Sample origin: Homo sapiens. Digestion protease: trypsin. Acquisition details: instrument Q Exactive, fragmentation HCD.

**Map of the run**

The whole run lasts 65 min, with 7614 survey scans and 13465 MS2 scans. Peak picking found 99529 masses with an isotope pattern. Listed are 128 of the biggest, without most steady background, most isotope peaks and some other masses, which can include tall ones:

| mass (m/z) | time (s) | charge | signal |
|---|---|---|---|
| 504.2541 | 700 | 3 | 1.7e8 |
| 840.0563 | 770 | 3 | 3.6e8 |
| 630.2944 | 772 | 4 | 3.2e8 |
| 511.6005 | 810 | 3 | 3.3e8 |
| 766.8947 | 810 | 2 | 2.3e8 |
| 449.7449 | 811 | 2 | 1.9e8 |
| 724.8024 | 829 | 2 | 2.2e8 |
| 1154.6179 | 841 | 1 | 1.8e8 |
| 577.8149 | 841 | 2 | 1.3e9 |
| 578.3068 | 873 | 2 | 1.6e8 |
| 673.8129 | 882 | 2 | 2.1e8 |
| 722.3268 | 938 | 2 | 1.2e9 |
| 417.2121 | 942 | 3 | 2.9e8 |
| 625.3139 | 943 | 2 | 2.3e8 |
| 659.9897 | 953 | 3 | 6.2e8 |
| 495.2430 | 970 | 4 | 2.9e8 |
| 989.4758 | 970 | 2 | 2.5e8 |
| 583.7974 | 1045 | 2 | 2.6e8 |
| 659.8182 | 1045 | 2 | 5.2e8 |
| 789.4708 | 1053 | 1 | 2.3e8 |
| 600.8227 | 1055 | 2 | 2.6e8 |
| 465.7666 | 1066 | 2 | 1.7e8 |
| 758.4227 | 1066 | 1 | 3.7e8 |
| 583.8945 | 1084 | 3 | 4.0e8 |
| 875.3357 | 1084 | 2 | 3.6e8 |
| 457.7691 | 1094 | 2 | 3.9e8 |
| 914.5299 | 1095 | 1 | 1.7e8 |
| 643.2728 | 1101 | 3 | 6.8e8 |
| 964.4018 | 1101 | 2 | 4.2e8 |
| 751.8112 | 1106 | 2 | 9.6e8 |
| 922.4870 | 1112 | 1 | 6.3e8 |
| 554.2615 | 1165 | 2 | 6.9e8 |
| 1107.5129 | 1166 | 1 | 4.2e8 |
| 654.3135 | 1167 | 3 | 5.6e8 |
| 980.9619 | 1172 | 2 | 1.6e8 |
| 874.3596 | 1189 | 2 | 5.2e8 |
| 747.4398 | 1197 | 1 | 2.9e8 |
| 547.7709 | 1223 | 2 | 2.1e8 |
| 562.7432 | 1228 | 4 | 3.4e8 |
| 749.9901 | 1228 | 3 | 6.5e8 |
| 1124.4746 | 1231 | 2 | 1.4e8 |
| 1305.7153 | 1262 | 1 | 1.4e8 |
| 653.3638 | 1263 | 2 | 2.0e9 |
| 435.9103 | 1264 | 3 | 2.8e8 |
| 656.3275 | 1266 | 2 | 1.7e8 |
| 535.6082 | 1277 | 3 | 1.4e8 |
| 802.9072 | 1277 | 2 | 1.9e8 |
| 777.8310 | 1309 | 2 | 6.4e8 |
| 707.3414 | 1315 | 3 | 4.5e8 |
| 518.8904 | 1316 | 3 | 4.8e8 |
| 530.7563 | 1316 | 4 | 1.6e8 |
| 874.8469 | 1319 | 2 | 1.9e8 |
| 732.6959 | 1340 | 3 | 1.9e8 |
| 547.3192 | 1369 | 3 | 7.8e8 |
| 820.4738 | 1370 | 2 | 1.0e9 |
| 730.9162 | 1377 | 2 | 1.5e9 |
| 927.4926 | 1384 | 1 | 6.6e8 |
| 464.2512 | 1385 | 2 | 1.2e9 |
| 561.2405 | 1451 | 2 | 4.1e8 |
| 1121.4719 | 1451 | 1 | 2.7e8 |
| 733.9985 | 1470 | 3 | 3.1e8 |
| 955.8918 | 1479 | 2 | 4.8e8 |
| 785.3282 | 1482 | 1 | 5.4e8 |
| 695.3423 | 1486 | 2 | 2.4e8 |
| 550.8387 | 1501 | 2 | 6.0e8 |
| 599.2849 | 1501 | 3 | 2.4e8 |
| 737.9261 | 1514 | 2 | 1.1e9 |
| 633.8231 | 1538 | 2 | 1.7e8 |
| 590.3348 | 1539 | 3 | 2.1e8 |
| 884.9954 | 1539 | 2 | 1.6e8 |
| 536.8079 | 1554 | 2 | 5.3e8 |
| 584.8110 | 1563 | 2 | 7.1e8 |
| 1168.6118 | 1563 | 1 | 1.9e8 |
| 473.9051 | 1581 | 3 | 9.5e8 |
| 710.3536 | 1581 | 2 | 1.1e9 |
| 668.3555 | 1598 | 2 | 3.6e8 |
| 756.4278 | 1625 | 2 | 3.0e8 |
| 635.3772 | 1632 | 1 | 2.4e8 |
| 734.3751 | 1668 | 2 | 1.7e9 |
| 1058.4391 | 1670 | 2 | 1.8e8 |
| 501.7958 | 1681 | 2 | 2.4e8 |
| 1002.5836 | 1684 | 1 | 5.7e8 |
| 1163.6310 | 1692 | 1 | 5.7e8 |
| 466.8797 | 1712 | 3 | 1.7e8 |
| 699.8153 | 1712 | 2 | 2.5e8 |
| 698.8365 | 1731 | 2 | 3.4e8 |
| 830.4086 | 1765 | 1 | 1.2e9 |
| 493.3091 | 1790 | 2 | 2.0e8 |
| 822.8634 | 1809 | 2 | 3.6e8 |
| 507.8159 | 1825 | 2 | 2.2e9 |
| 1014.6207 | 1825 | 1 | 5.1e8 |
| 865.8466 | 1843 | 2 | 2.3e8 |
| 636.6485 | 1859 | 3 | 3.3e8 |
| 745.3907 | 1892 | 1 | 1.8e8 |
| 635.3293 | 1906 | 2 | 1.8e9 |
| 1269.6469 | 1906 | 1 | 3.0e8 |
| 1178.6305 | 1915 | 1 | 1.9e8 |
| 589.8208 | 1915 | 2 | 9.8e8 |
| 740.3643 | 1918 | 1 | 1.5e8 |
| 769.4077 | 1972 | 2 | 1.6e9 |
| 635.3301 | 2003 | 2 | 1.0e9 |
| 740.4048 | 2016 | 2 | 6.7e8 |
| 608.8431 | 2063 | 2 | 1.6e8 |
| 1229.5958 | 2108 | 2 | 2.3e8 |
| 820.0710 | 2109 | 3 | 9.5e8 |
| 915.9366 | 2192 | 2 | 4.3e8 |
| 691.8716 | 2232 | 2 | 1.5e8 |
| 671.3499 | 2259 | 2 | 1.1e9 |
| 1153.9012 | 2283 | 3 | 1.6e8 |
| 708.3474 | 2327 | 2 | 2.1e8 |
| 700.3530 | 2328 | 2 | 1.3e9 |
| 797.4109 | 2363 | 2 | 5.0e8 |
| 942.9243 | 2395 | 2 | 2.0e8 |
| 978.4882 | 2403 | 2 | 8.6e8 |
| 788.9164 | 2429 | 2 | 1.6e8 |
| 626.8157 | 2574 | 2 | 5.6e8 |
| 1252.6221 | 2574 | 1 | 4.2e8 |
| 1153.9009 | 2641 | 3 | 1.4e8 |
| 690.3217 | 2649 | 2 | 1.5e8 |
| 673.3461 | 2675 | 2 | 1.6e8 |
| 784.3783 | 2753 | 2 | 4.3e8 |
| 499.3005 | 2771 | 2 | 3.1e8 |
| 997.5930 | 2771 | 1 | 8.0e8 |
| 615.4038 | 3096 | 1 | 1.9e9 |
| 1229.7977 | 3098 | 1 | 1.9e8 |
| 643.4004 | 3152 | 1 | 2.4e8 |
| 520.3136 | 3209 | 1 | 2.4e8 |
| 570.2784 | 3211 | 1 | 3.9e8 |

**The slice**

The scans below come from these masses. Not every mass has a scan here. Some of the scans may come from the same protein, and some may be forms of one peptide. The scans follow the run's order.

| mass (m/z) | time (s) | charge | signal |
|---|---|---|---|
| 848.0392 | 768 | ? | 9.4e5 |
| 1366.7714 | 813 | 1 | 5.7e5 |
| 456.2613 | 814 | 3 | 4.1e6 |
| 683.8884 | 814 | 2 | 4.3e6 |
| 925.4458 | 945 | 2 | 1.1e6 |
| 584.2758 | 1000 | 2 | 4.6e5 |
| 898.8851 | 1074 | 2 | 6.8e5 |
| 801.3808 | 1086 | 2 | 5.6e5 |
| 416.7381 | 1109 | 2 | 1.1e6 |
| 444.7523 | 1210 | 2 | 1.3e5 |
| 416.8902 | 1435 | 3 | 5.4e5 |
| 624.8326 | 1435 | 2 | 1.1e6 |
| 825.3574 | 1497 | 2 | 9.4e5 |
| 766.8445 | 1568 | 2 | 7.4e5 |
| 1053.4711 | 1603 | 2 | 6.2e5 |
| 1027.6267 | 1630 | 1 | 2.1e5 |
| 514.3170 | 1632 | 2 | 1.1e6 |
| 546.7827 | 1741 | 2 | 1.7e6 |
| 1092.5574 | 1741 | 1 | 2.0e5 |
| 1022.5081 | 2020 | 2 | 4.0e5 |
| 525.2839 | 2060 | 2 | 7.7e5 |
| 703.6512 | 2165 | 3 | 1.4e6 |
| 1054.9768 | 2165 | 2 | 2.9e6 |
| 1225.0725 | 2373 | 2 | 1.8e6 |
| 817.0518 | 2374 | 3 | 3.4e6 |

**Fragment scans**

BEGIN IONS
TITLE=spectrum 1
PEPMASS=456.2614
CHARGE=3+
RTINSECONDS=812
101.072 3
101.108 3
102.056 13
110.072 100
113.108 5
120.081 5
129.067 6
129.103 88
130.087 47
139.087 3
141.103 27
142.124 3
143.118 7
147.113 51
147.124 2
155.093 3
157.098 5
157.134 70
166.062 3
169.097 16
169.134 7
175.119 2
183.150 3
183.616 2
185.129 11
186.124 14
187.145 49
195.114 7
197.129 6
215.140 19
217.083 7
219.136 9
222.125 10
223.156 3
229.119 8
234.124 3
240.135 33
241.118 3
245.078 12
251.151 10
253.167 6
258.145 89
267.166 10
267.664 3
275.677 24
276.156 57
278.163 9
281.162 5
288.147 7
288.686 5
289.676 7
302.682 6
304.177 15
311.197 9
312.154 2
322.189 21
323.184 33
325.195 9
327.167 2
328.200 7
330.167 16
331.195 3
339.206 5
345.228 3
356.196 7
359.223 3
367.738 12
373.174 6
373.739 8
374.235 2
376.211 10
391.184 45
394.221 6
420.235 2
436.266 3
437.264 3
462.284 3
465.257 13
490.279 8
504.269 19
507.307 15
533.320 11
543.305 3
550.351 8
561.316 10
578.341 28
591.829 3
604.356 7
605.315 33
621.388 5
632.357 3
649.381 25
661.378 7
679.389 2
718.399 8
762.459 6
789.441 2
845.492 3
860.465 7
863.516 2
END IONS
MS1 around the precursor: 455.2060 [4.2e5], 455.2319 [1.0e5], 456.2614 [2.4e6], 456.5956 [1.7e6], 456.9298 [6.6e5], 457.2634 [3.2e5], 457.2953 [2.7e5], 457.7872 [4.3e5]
Annotated peaks:
mz,ion
101.108,imm(K)
102.056,imm(E)
110.072,imm(H)
129.103,y1-H2O
130.087,y1-NH3
147.113,y1
157.134,a2
185.129,b2
187.145,internal LT-CO
197.129,internal LT-H2O
215.140,internal LT
217.083,internal DE-CO
223.156,internal LH-CO
229.119,internal ID
245.078,internal DE
251.151,internal LH
258.145,y2-H2O
276.156,y2
281.162,b5-NH3^2
289.676,b5^2
304.177,b3-H2O
312.154,internal TID-H2O
322.189,b3
323.184,internal HK(cam)
325.195,b6^2
328.200,internal K(cam)AA
330.167,internal TID
373.174,y3-H2O
391.184,y3
394.221,internal HK(cam)A
436.266,internal LHK(cam)
465.257,internal HK(cam)AA
490.279,b4-NH3
504.269,y4
507.307,b4
550.351,a5
561.316,b5-NH3
578.341,b5
591.829,y10^2
605.315,y5
621.388,a6
632.357,b6-NH3
649.381,b6
718.399,y6
762.459,b7
789.441,y7
845.492,b8-H2O
860.465,y8
863.516,b8
Best candidate: ALHK(cam)AALTIDEK 90%

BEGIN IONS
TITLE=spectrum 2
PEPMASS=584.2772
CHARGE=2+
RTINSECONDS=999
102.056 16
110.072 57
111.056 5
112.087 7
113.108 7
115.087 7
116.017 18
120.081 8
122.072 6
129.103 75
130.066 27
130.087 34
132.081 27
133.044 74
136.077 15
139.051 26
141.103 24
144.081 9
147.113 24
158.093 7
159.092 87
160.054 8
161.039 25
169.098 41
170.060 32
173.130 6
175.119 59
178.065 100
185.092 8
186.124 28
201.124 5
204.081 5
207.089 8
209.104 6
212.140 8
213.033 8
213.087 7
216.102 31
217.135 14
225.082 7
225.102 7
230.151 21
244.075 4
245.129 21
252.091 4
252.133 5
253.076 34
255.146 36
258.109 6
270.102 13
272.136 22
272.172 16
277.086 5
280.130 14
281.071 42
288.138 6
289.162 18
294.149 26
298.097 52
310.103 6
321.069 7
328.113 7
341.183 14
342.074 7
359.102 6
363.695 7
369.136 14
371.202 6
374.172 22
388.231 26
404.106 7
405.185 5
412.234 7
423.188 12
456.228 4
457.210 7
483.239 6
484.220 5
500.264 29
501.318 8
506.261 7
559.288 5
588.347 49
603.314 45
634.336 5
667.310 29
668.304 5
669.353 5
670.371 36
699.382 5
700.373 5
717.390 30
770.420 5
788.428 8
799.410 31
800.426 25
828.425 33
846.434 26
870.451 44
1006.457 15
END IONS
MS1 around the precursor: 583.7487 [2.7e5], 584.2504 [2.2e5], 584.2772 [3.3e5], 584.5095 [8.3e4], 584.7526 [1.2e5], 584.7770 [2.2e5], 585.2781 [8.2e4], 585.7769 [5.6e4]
Annotated peaks:
mz,ion
102.056,imm(E)
110.072,imm(H)
112.087,imm(R-NH3)
133.044,a1
158.093,y1-NH3
175.119,y1
255.146,y2-NH3
258.109,internal AEG
270.102,a2
272.172,y2
298.097,b2
369.136,b3
483.239,y4-NH3
500.264,y4
670.371,y6
799.410,y7
870.451,y8
Best candidate: C(cam)HAEGIPMPR 90%

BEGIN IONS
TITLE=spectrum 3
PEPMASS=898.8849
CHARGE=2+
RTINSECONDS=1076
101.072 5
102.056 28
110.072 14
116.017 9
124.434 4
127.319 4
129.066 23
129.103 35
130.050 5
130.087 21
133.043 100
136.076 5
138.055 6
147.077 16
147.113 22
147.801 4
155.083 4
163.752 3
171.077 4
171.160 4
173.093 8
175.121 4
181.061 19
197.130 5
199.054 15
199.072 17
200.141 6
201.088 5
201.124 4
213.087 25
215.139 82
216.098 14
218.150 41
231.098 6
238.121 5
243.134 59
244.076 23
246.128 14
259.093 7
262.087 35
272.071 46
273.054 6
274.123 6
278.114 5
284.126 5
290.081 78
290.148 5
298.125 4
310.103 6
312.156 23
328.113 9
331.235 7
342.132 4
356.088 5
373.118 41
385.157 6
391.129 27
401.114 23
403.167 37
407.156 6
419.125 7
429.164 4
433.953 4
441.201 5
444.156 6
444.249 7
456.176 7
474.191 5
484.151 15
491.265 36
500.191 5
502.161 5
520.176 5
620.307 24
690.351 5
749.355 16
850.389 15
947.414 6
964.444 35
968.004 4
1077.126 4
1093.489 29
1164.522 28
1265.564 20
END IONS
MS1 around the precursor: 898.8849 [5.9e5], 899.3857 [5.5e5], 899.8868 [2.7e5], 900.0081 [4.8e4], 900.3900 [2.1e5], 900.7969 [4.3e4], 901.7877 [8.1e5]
Annotated peaks:
mz,ion
102.056,imm(E)
129.103,y1-H2O
130.087,y1-NH3
133.043,imm(C(cam))
147.113,y1
200.141,y2-H2O
201.124,y2-NH3
215.139,a2
218.150,y2
243.134,b2
331.235,y3
373.118,internal C(cam)ET-H2O
385.157,b3-H2O
391.129,internal C(cam)ET
401.114,internal EC(cam)E-H2O
403.167,b3
419.125,internal EC(cam)E
491.265,y4
620.307,y5
749.355,y6
947.414,y8-NH3
964.444,y8
1093.489,y9
1164.522,y10
1265.564,y11
Best candidate: IEC(cam)ETAENTEEC(cam)IAK 99%

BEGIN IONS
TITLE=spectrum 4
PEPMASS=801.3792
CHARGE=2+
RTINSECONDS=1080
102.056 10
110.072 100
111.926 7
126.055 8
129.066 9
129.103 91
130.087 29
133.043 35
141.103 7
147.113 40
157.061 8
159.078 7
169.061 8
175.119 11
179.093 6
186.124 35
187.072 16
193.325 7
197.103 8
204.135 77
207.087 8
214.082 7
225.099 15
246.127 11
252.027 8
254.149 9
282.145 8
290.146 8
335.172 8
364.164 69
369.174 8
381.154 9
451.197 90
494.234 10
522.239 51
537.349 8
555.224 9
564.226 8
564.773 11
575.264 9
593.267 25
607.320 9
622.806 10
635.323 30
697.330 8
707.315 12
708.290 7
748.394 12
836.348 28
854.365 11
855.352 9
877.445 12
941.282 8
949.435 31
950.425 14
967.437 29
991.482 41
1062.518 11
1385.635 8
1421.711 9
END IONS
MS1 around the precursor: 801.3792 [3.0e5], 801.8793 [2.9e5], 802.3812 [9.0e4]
Annotated peaks:
mz,ion
102.056,a1
110.072,imm(H)
129.103,y1-H2O
130.087,y1-NH3
133.043,imm(C(cam))
147.113,y1
159.078,a2
169.061,b2-H2O
186.124,y2-H2O
187.072,b2
197.103,internal SH-CO
204.135,y2
207.087,internal SH-H2O
225.099,internal SH
282.145,b3-H2O
364.164,y3
369.174,b4-H2O
381.154,internal HNE
451.197,y4
494.234,internal HNEL
522.239,y5
564.773,y10^2
593.267,b6-H2O
635.323,y6
707.315,b7-H2O
708.290,b7-NH3
748.394,y7
836.348,b8-H2O
854.365,b8
877.445,y8
949.435,b9-H2O
950.425,b9-NH3
967.437,b9
991.482,y9
1062.518,b10-H2O
Best candidate: EGLSSHNELLASC(cam)GK 99%

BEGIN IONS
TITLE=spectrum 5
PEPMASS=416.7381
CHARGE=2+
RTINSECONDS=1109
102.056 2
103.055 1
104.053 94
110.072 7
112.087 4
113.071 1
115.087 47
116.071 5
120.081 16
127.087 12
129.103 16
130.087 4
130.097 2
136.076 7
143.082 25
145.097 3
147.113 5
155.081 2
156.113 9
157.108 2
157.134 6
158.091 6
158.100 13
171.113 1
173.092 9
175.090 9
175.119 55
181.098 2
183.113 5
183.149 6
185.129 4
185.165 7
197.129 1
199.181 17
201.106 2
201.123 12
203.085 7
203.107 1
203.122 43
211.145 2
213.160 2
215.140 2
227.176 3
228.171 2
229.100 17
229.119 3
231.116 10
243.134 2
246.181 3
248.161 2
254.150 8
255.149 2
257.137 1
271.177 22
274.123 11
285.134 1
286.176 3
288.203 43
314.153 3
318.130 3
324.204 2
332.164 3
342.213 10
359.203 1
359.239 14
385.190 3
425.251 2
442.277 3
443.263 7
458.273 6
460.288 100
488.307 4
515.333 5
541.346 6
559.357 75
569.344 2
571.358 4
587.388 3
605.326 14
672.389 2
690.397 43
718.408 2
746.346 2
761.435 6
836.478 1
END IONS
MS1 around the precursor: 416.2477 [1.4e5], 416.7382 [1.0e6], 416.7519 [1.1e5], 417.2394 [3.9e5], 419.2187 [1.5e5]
Annotated peaks:
mz,ion
104.053,imm(M)
112.087,imm(R-NH3)
115.087,a2
143.082,b2
145.097,internal TA-CO
155.081,internal TA-H2O
157.108,y1-H2O
157.134,internal AL-CO
158.091,y1-NH3
173.092,internal TA
175.090,internal AM-CO
175.119,y1
183.113,internal VT-H2O
185.129,internal AL
201.123,internal VT
203.085,internal AM
203.122,internal MV-CO
231.116,internal MV
271.177,y2-NH3
274.123,b3
286.176,internal TAL
288.203,y2
314.153,internal MVT-H2O
332.164,internal MVT
342.213,y3-NH3
359.239,y3
442.277,y4-H2O
443.263,y4-NH3
460.288,y4
541.346,y5-H2O
559.357,y5
672.389,y6-H2O
690.397,y6
761.435,y7
Best candidate: AAMVTALR 99%

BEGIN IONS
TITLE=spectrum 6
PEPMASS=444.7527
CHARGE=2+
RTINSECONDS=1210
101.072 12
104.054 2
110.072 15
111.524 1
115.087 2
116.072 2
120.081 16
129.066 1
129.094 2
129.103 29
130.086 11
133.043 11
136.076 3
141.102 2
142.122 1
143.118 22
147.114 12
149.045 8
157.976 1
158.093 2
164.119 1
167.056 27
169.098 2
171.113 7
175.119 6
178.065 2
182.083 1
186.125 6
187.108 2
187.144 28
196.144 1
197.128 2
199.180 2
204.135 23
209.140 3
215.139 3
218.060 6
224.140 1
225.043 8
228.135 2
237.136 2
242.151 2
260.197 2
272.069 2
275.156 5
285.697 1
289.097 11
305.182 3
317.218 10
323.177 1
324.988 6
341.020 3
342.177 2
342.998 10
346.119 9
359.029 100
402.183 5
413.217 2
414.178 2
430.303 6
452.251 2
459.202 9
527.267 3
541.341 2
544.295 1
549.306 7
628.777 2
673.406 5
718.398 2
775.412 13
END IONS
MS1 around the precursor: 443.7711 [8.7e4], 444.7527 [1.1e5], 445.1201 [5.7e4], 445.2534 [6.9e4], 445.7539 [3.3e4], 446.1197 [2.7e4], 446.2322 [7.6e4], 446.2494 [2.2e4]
Annotated peaks:
mz,ion
101.072,imm(Q)
129.103,y1-H2O
130.086,y1-NH3
133.043,imm(C(cam))
143.118,a2
147.114,y1
171.113,b2
186.125,y2-H2O
187.108,y2-NH3
204.135,y2
317.218,y3
346.119,internal GC(cam)Q
402.183,internal C(cam)QL
430.303,y4
459.202,b4
541.341,y5-NH3
718.398,y6
775.412,y7
Best candidate: LGC(cam)QLLGK 99%

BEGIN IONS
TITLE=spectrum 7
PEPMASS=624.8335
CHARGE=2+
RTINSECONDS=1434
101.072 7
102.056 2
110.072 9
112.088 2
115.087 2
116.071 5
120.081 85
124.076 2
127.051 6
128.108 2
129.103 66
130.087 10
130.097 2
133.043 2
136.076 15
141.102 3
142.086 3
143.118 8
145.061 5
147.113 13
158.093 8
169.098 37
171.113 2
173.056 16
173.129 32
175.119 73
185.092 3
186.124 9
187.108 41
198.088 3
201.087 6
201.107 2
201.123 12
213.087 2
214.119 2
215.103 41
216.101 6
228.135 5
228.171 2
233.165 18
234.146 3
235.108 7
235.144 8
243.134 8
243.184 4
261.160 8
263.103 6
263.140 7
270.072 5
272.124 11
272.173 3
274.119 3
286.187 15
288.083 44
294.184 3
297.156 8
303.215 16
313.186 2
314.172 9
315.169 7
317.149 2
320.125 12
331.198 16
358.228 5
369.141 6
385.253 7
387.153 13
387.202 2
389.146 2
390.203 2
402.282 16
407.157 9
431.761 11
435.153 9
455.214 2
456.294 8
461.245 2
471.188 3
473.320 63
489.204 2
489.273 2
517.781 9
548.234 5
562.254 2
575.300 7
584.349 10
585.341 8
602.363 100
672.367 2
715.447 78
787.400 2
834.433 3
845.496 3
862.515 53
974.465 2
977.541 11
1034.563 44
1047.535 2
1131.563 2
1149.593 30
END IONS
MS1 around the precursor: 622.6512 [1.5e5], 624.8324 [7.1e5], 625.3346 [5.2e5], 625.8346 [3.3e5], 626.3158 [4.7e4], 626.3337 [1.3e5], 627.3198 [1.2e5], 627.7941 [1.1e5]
Annotated peaks:
mz,ion
102.056,imm(E)
112.088,imm(R-NH3)
120.081,imm(F)
143.118,internal AV-CO
145.061,internal DG-CO
158.093,y1-NH3
171.113,internal AV
173.056,internal DG
175.119,y1
187.108,a2
201.087,internal EA
215.103,b2
228.171,internal VK
233.165,internal FL-CO
235.108,internal DF-CO
243.134,internal LE
261.160,internal FL
263.103,internal DF
272.124,b3
286.187,y2-NH3
288.083,internal DGD
303.215,y2
314.172,internal LEA
320.125,internal GDF
358.228,y6^2
369.141,b4-H2O
385.253,y3-NH3
387.153,b4
390.203,internal FLE
402.282,y3
431.761,y7^2
435.153,internal DGDF
456.294,y4-NH3
473.320,y4
489.273,y8^2
517.781,y9^2
575.300,y10^2
584.349,y5-H2O
585.341,y5-NH3
602.363,y5
715.447,y6
845.496,y7-NH3
862.515,y7
977.541,y8
1034.563,y9
1149.593,y10
Best candidate: VDGDFLEAVKR 99%

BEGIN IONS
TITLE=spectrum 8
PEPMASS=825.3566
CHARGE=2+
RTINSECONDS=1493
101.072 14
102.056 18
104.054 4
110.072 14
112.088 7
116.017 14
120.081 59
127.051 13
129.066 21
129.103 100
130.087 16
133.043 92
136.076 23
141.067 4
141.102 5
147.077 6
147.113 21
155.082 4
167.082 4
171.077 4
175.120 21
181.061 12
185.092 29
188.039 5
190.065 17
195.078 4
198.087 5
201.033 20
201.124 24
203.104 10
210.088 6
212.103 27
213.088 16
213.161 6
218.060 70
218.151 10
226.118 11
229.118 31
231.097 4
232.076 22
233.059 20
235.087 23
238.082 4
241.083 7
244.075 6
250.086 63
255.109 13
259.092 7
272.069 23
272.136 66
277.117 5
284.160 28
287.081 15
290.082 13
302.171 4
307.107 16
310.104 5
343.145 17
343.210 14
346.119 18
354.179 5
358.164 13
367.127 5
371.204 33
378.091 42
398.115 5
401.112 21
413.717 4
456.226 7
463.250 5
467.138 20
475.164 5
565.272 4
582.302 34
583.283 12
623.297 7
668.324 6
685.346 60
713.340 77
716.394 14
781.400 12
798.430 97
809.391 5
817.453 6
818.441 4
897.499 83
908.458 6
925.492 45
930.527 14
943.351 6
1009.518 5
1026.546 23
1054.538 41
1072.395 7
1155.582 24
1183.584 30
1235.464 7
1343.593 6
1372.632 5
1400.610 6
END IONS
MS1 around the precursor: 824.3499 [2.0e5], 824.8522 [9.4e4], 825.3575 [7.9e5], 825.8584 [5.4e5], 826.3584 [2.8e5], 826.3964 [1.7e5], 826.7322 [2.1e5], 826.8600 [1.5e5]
Annotated peaks:
mz,ion
102.056,imm(E)
104.054,imm(M)
112.088,imm(R-NH3)
133.043,imm(C(cam))
232.076,y2-H2O
250.086,y2
255.109,b2-NH3
272.136,b2
307.107,y3
343.145,internal PNM
343.210,a3
354.179,b3-NH3
358.164,internal VEE
371.204,b3
378.091,internal C(cam)GC(cam)
413.717,b7^2
456.226,internal PNMI
463.250,b8^2
467.138,y4
565.272,b5-NH3
582.302,b5
583.283,b10-H2O^2
685.346,a6
713.340,b6
809.391,b7-NH3
897.499,a8
908.458,b8-NH3
925.492,b8
1026.546,a9
1054.538,b9
1155.582,a10
1183.584,b10
Best candidate: RDVPNMIVEEC(cam)GC(cam)A 99%

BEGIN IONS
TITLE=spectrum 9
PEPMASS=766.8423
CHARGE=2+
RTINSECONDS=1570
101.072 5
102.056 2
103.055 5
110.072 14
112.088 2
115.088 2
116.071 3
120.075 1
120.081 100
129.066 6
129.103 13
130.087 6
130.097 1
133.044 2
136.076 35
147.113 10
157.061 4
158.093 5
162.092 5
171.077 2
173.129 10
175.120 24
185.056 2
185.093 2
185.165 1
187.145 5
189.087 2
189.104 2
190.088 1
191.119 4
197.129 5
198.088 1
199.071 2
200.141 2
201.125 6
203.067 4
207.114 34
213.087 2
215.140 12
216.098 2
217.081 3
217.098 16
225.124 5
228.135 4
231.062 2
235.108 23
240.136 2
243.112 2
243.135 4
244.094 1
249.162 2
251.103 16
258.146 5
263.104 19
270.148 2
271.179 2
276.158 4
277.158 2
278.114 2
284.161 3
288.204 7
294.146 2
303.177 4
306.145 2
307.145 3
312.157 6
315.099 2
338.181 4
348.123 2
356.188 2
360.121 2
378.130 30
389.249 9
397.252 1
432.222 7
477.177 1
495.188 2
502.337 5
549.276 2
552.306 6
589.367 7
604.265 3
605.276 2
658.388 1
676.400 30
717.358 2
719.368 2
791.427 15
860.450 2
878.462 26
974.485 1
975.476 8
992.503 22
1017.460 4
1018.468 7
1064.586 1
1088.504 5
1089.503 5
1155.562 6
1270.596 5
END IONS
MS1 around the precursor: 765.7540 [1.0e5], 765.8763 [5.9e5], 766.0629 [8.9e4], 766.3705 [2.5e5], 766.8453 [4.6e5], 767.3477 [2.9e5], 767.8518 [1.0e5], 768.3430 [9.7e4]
Annotated peaks:
mz,ion
112.088,imm(R-NH3)
120.081,imm(F)
136.076,imm(Y)
158.093,y1-NH3
173.129,internal SL-CO
175.120,y1
185.056,internal SD-H2O
187.145,internal LT-CO
197.129,internal LT-H2O
201.125,internal SL
203.067,internal SD
215.140,internal LT
231.062,internal DD
235.108,a2
263.104,b2
271.179,y2-NH3
278.114,internal YN
288.204,y2
360.121,b3-H2O
378.130,b3
389.249,y3
502.337,y4
589.367,y5
658.388,y6-H2O
676.400,y6
791.427,y7
860.450,y8-H2O
878.462,y8
974.485,y9-H2O
975.476,y9-NH3
992.503,y9
1155.562,y10
1270.596,y11
Best candidate: FDDYNSDSSLTLR 90%

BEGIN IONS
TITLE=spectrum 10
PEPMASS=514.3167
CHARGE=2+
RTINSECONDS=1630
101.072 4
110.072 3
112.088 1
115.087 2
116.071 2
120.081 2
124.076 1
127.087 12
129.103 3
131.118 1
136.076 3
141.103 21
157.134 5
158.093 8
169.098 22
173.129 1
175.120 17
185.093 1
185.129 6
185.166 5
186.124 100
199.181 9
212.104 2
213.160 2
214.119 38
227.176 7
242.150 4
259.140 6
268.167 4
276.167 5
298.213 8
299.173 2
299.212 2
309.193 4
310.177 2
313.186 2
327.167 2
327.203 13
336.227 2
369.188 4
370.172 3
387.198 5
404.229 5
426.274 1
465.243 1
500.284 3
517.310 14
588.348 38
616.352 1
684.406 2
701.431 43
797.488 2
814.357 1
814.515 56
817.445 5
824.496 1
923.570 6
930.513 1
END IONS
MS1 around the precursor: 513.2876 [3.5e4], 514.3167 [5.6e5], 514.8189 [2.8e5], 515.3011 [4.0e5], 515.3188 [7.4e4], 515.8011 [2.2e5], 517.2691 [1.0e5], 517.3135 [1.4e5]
Annotated peaks:
mz,ion
101.072,imm(Q)
112.088,imm(R-NH3)
157.134,internal LA-CO
158.093,y1-NH3
175.120,y1
185.129,internal LA
185.166,internal VL-CO
186.124,a2
199.181,internal LL-CO
213.160,internal VL
214.119,b2
227.176,internal LL
242.150,internal LQ
259.140,y2-NH3
276.167,y2
298.213,internal LLA
299.212,a3
309.193,b3-H2O
310.177,b3-NH3
313.186,internal ALQ
327.203,b3
387.198,y3-NH3
404.229,y3
426.274,internal LALQ
500.284,y4-NH3
517.310,y4
588.348,y5
684.406,y6-NH3
701.431,y6
797.488,y7-NH3
814.515,y7
Best candidate: NVLLALQTR 99%

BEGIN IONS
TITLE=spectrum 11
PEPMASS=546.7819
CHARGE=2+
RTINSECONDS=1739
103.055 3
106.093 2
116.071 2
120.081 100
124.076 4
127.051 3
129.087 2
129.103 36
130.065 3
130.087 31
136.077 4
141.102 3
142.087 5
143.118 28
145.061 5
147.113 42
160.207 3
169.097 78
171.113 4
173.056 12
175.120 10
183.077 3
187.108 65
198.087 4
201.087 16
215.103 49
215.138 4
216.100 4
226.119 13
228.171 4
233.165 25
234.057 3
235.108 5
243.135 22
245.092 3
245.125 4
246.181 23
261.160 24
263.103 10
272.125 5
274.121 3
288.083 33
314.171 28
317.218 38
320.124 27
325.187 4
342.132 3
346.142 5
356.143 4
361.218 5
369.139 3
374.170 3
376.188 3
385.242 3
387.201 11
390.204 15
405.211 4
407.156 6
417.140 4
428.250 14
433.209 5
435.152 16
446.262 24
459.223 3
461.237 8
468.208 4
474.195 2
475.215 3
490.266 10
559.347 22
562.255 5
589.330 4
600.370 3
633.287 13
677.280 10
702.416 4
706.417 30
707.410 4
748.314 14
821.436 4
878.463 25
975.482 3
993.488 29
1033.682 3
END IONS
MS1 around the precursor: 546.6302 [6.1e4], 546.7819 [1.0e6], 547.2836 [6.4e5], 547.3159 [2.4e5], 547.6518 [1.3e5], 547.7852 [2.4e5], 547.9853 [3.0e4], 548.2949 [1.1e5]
Against scan 7, the neutral mass is about 156.10 Da lighter. Recurring here: scan 7's b2 and b3. Moved by the same mass: scan 7's y2 to 147.113 (y1 here), y3 to 246.181 (y2 here), y4 to 317.218 (y3 here), y5 to 446.262 (y4 here), y6 to 559.347 (y5 here).
Annotated peaks:
mz,ion
120.081,imm(F)
129.103,y1-H2O
130.087,y1-NH3
143.118,internal AV-CO
145.061,internal DG-CO
147.113,y1
171.113,internal AV
173.056,internal DG
183.077,internal EA-H2O
187.108,a2
201.087,internal EA
215.103,b2
215.138,internal LE-CO
233.165,internal FL-CO
235.108,internal DF-CO
243.135,internal LE
246.181,y2
261.160,internal FL
263.103,internal DF
272.125,b3
288.083,internal DGD
314.171,internal LEA
317.218,y3
320.124,internal GDF
369.139,b4-H2O
376.188,internal DFL
390.204,internal FLE
428.250,y4-H2O
433.209,internal GDFL
435.152,internal DGDF
446.262,y4
461.237,internal FLEA
559.347,y5
706.417,y6
821.436,y7
878.463,y8
975.482,y9-H2O
993.488,y9
Best candidate: VDGDFLEAVK 99%
Probable co-eluting peptide: KVPQVSTPTLVEVSR [z=3] - y1 175.120, b2 228.171, y3 361.218, y4 490.266, y5 589.330, y6 702.416

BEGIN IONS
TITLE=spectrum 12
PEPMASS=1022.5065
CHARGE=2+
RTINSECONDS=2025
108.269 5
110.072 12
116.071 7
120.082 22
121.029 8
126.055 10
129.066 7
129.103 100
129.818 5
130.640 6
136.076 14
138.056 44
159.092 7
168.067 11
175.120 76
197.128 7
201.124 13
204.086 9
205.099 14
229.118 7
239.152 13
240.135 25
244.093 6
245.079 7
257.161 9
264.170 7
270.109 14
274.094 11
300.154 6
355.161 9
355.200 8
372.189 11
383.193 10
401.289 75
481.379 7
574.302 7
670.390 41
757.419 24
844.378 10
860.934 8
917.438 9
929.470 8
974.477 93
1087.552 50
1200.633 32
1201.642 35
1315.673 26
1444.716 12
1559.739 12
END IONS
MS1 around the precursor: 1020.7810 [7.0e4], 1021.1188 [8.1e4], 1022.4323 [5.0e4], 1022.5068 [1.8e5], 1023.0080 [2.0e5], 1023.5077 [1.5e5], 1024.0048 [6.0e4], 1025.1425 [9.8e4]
Annotated peaks:
mz,ion
175.120,y1
201.124,internal DL-CO
229.118,internal DL
239.152,b2-H2O
240.135,b2-NH3
244.093,internal QD
245.079,internal DE
257.161,b2
270.109,internal PGD
355.161,b3-NH3
372.189,b3
383.193,internal PGDL
401.289,y3
670.390,y6
757.419,y7
844.378,b7
974.477,y9
1087.552,y10
1200.633,y11
1201.642,y11 isotope
1315.673,y12
1444.716,y13
1559.739,y14
Best candidate: KQDLDEDLLGC(cam)SPGDLLR 99%

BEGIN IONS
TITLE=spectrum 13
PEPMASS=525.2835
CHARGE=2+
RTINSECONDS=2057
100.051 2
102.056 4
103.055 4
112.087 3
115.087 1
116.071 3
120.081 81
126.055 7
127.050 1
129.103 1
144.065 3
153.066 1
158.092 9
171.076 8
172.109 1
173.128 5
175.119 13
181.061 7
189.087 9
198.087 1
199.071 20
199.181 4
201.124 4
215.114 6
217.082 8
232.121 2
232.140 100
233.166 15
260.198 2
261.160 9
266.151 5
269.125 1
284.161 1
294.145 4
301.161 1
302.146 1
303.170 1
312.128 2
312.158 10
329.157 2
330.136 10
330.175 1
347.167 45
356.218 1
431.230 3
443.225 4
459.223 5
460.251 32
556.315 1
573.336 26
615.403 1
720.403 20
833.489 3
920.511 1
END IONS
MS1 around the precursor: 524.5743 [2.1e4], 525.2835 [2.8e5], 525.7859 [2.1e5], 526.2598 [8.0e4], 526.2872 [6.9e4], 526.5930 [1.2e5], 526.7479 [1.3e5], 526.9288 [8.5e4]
Annotated peaks:
mz,ion
102.056,a1
112.087,imm(R-NH3)
120.081,imm(F)
158.092,y1-NH3
173.128,internal SL-CO
175.119,y1
189.087,a2
199.071,b2-H2O
201.124,internal SL
215.114,y2-NH3
217.082,b2
232.140,y2
233.166,internal LF-CO
261.160,internal LF
312.158,b3-H2O
329.157,y3-H2O
347.167,y3
443.225,y4-NH3
459.223,b4-H2O
460.251,y4
556.315,y5-NH3
573.336,y5
720.403,y6
833.489,y7
920.511,y8
Best candidate: ESLFLIN(deam)GR 99%

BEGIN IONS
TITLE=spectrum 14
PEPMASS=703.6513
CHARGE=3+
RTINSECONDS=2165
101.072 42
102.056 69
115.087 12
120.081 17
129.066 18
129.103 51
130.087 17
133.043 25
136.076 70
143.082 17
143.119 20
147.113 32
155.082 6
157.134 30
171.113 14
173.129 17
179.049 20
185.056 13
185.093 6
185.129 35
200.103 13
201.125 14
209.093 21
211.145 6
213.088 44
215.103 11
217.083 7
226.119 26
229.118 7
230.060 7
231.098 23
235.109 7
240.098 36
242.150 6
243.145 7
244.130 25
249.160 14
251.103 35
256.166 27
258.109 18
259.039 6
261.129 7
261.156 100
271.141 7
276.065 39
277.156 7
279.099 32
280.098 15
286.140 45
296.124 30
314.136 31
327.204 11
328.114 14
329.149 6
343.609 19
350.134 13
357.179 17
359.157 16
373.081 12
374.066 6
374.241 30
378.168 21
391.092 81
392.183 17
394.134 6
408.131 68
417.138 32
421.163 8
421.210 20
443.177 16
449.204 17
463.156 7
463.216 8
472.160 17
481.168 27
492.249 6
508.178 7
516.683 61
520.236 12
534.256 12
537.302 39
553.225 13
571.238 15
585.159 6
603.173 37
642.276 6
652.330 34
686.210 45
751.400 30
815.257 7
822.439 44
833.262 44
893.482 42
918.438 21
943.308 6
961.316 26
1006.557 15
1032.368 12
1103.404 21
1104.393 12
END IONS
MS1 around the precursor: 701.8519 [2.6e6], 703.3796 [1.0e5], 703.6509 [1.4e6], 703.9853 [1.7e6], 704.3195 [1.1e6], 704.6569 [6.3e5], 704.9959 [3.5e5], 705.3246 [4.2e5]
Annotated peaks:
mz,ion
101.072,imm(Q)
102.056,imm(E)
129.103,y1-H2O
130.087,y1-NH3
133.043,a1
136.076,imm(Y)
147.113,y1
242.150,internal AAV
243.145,y2-H2O
244.130,y2-NH3
256.166,internal AAL
261.156,y2
271.141,internal QAA
276.065,b2
286.140,internal AVD
296.124,internal PDT-H2O
314.136,internal PDT
327.204,internal AALA
328.114,internal DDP
357.179,internal AAVD
359.157,internal TEQ
373.081,b3-H2O
374.241,y3
378.168,internal VDY
391.092,b3
392.183,internal DYI
443.177,internal PDTE
449.204,internal AVDY
537.302,y4
571.238,internal PDTEQ
585.159,b5-H2O
603.173,b5
642.276,internal PDTEQA
652.330,y5
686.210,b6-H2O
751.400,y6
815.257,b7-H2O
822.439,y7
833.262,b7
893.482,y8
943.308,b8-H2O
961.316,b8
1006.557,y9
1032.368,b9
1103.404,b10
Best candidate: C(cam)DDPDTEQAALAAVDYINK 99%

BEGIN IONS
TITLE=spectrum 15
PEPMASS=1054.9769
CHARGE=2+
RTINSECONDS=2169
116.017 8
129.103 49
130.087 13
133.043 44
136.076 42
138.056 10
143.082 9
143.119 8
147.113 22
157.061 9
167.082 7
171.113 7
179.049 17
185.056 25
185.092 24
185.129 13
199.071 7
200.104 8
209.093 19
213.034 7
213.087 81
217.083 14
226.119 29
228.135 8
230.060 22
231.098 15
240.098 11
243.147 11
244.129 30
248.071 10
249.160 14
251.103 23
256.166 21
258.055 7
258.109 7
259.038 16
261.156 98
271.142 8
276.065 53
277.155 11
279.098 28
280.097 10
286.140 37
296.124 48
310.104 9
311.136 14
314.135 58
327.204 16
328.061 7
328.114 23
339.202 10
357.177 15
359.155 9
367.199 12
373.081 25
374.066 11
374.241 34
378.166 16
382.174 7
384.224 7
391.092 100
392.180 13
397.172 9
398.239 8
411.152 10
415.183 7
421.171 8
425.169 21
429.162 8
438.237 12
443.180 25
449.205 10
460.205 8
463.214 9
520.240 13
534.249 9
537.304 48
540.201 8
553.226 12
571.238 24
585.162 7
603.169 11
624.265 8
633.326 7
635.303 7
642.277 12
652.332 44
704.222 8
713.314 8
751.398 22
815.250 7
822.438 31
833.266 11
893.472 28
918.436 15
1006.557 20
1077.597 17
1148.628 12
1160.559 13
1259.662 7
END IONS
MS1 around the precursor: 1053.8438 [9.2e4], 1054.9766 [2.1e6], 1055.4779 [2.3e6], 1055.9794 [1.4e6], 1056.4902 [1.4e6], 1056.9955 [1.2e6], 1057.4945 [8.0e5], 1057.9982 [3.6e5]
Same neutral mass as scan 14, in a different charge state and at about the same time. The peaks in common include scan 14's y2, y3, y4, y5, y6, y7, y8 and y9.
Annotated peaks:
mz,ion
129.103,y1-H2O
130.087,y1-NH3
133.043,a1
136.076,imm(Y)
143.082,internal AA
143.119,internal AV-CO
147.113,y1
171.113,internal AV
185.092,internal DP-CO
185.129,internal AL
199.071,internal DT-H2O
200.104,internal QA
213.087,internal DP
217.083,internal DT
228.135,internal IN
231.098,internal TE
240.098,internal EQ-H2O
243.147,y2-H2O
244.129,y2-NH3
248.071,a2
249.160,internal YI-CO
251.103,internal DY-CO
256.166,internal AAL
258.055,b2-H2O
258.109,internal EQ
261.156,y2
271.142,internal QAA
276.065,b2
277.155,internal YI
279.098,internal DY
286.140,internal AVD
296.124,internal PDT-H2O
314.135,internal PDT
327.204,internal AALA
328.114,internal DDP
357.177,internal AAVD
359.155,internal TEQ
373.081,b3-H2O
374.241,y3
378.166,internal VDY
384.224,internal QAAL
391.092,b3
392.180,internal DYI
429.162,internal DPDT
443.180,internal PDTE
449.205,internal AVDY
537.304,y4
571.238,internal PDTEQ
585.162,b5-H2O
603.169,b5
635.303,y5-NH3
642.277,internal PDTEQA
652.332,y5
704.222,b6
751.398,y6
815.250,b7-H2O
822.438,y7
833.266,b7
893.472,y8
1006.557,y9
1077.597,y10
1148.628,y11
1259.662,y12-NH3
Best candidate: C(cam)DDPDTEQAALAAVDYINK 99%

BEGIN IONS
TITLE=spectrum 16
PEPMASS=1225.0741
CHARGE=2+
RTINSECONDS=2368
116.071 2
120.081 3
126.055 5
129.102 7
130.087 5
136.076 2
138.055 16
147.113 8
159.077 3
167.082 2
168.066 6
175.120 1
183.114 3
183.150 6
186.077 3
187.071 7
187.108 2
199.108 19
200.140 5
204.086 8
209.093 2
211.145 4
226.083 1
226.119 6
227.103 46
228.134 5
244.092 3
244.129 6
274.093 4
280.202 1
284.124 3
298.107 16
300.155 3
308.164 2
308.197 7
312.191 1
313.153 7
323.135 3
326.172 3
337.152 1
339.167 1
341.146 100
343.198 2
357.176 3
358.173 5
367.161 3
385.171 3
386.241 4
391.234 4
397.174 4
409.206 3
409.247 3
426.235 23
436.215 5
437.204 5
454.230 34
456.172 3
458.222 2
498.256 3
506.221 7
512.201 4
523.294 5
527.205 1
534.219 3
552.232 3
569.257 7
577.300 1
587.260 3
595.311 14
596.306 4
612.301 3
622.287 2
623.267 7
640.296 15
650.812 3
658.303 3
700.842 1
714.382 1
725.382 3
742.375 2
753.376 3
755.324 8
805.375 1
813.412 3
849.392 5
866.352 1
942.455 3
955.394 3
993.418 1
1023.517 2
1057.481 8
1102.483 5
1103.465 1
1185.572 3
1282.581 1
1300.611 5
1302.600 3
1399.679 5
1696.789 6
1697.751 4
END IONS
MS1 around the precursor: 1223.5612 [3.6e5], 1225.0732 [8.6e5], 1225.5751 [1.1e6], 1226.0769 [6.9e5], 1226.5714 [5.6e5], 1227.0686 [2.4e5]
Annotated peaks:
mz,ion
120.081,imm(F)
129.102,y1-H2O
130.087,y1-NH3
147.113,y1
159.077,a2
187.071,b2
298.107,y2
300.155,b3
397.174,y3
512.201,y4
612.301,a6
622.287,b6-H2O
623.267,b6-NH3
640.296,b6
725.382,a7
753.376,b7
755.324,y6
866.352,y7-H2O
955.394,y8
1102.483,y9
1696.789,y15
Best candidate: DAIPENLPPLTADFAEDKDVC(triox)K 90%

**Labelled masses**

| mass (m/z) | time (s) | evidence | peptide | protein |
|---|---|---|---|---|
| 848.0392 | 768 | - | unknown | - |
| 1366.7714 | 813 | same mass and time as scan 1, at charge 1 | ALHK(cam)AALTIDEK | - |
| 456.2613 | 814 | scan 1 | ALHK(cam)AALTIDEK | - |
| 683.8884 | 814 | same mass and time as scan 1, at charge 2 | ALHK(cam)AALTIDEK | - |
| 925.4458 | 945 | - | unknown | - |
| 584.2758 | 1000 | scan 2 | C(cam)HAEGIPMPR | FSTL4 |
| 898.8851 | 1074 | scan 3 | IEC(cam)ETAENTEEC(cam)IAK | - |
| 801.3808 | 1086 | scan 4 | EGLSSHNELLASC(cam)GK | FSTL4 |
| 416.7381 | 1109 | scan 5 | AAMVTALR | INHBB |
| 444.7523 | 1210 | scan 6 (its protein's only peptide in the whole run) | LGC(cam)QLLGK | LIF (rests on one peptide) |
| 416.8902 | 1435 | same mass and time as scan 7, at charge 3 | VDGDFLEAVKR | INHBB |
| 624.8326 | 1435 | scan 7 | VDGDFLEAVKR | INHBB |
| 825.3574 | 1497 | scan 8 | RDVPNMIVEEC(cam)GC(cam)A | INHBB |
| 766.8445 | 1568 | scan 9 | FDDYNSDSSLTLR | FSTL4 |
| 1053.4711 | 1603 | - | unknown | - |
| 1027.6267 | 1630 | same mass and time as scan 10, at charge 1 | NVLLALQTR | FSTL4 |
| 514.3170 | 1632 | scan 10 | NVLLALQTR | FSTL4 |
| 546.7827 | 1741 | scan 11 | VDGDFLEAVK | INHBB |
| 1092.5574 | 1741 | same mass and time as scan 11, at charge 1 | VDGDFLEAVK | INHBB |
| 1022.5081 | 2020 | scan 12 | KQDLDEDLLGC(cam)SPGDLLR | FSTL4 |
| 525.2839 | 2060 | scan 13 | ESLFLIN(deam)GR | FSTL4 |
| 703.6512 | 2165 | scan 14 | C(cam)DDPDTEQAALAAVDYINK | - |
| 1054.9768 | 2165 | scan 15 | C(cam)DDPDTEQAALAAVDYINK | - |
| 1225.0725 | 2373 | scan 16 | DAIPENLPPLTADFAEDKDVC(triox)K | - |
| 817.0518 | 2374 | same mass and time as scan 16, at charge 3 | DAIPENLPPLTADFAEDKDVC(triox)K | - |

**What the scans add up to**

- Scans 2, 4, 9, 10, 12 and 13: 6 peptides of Follistatin-related protein 4 (FSTL4, Q6MZW2). These scans cover residues 53-67, 150-158, 206-236, 362-371 and 811-819 of its 842 residues.
- Scans 5, 7, 8 and 11: 4 peptides of Inhibin beta B chain (INHBB, P09529). These scans cover residues 70-80, 101-108 and 394-407 of its 407 residues.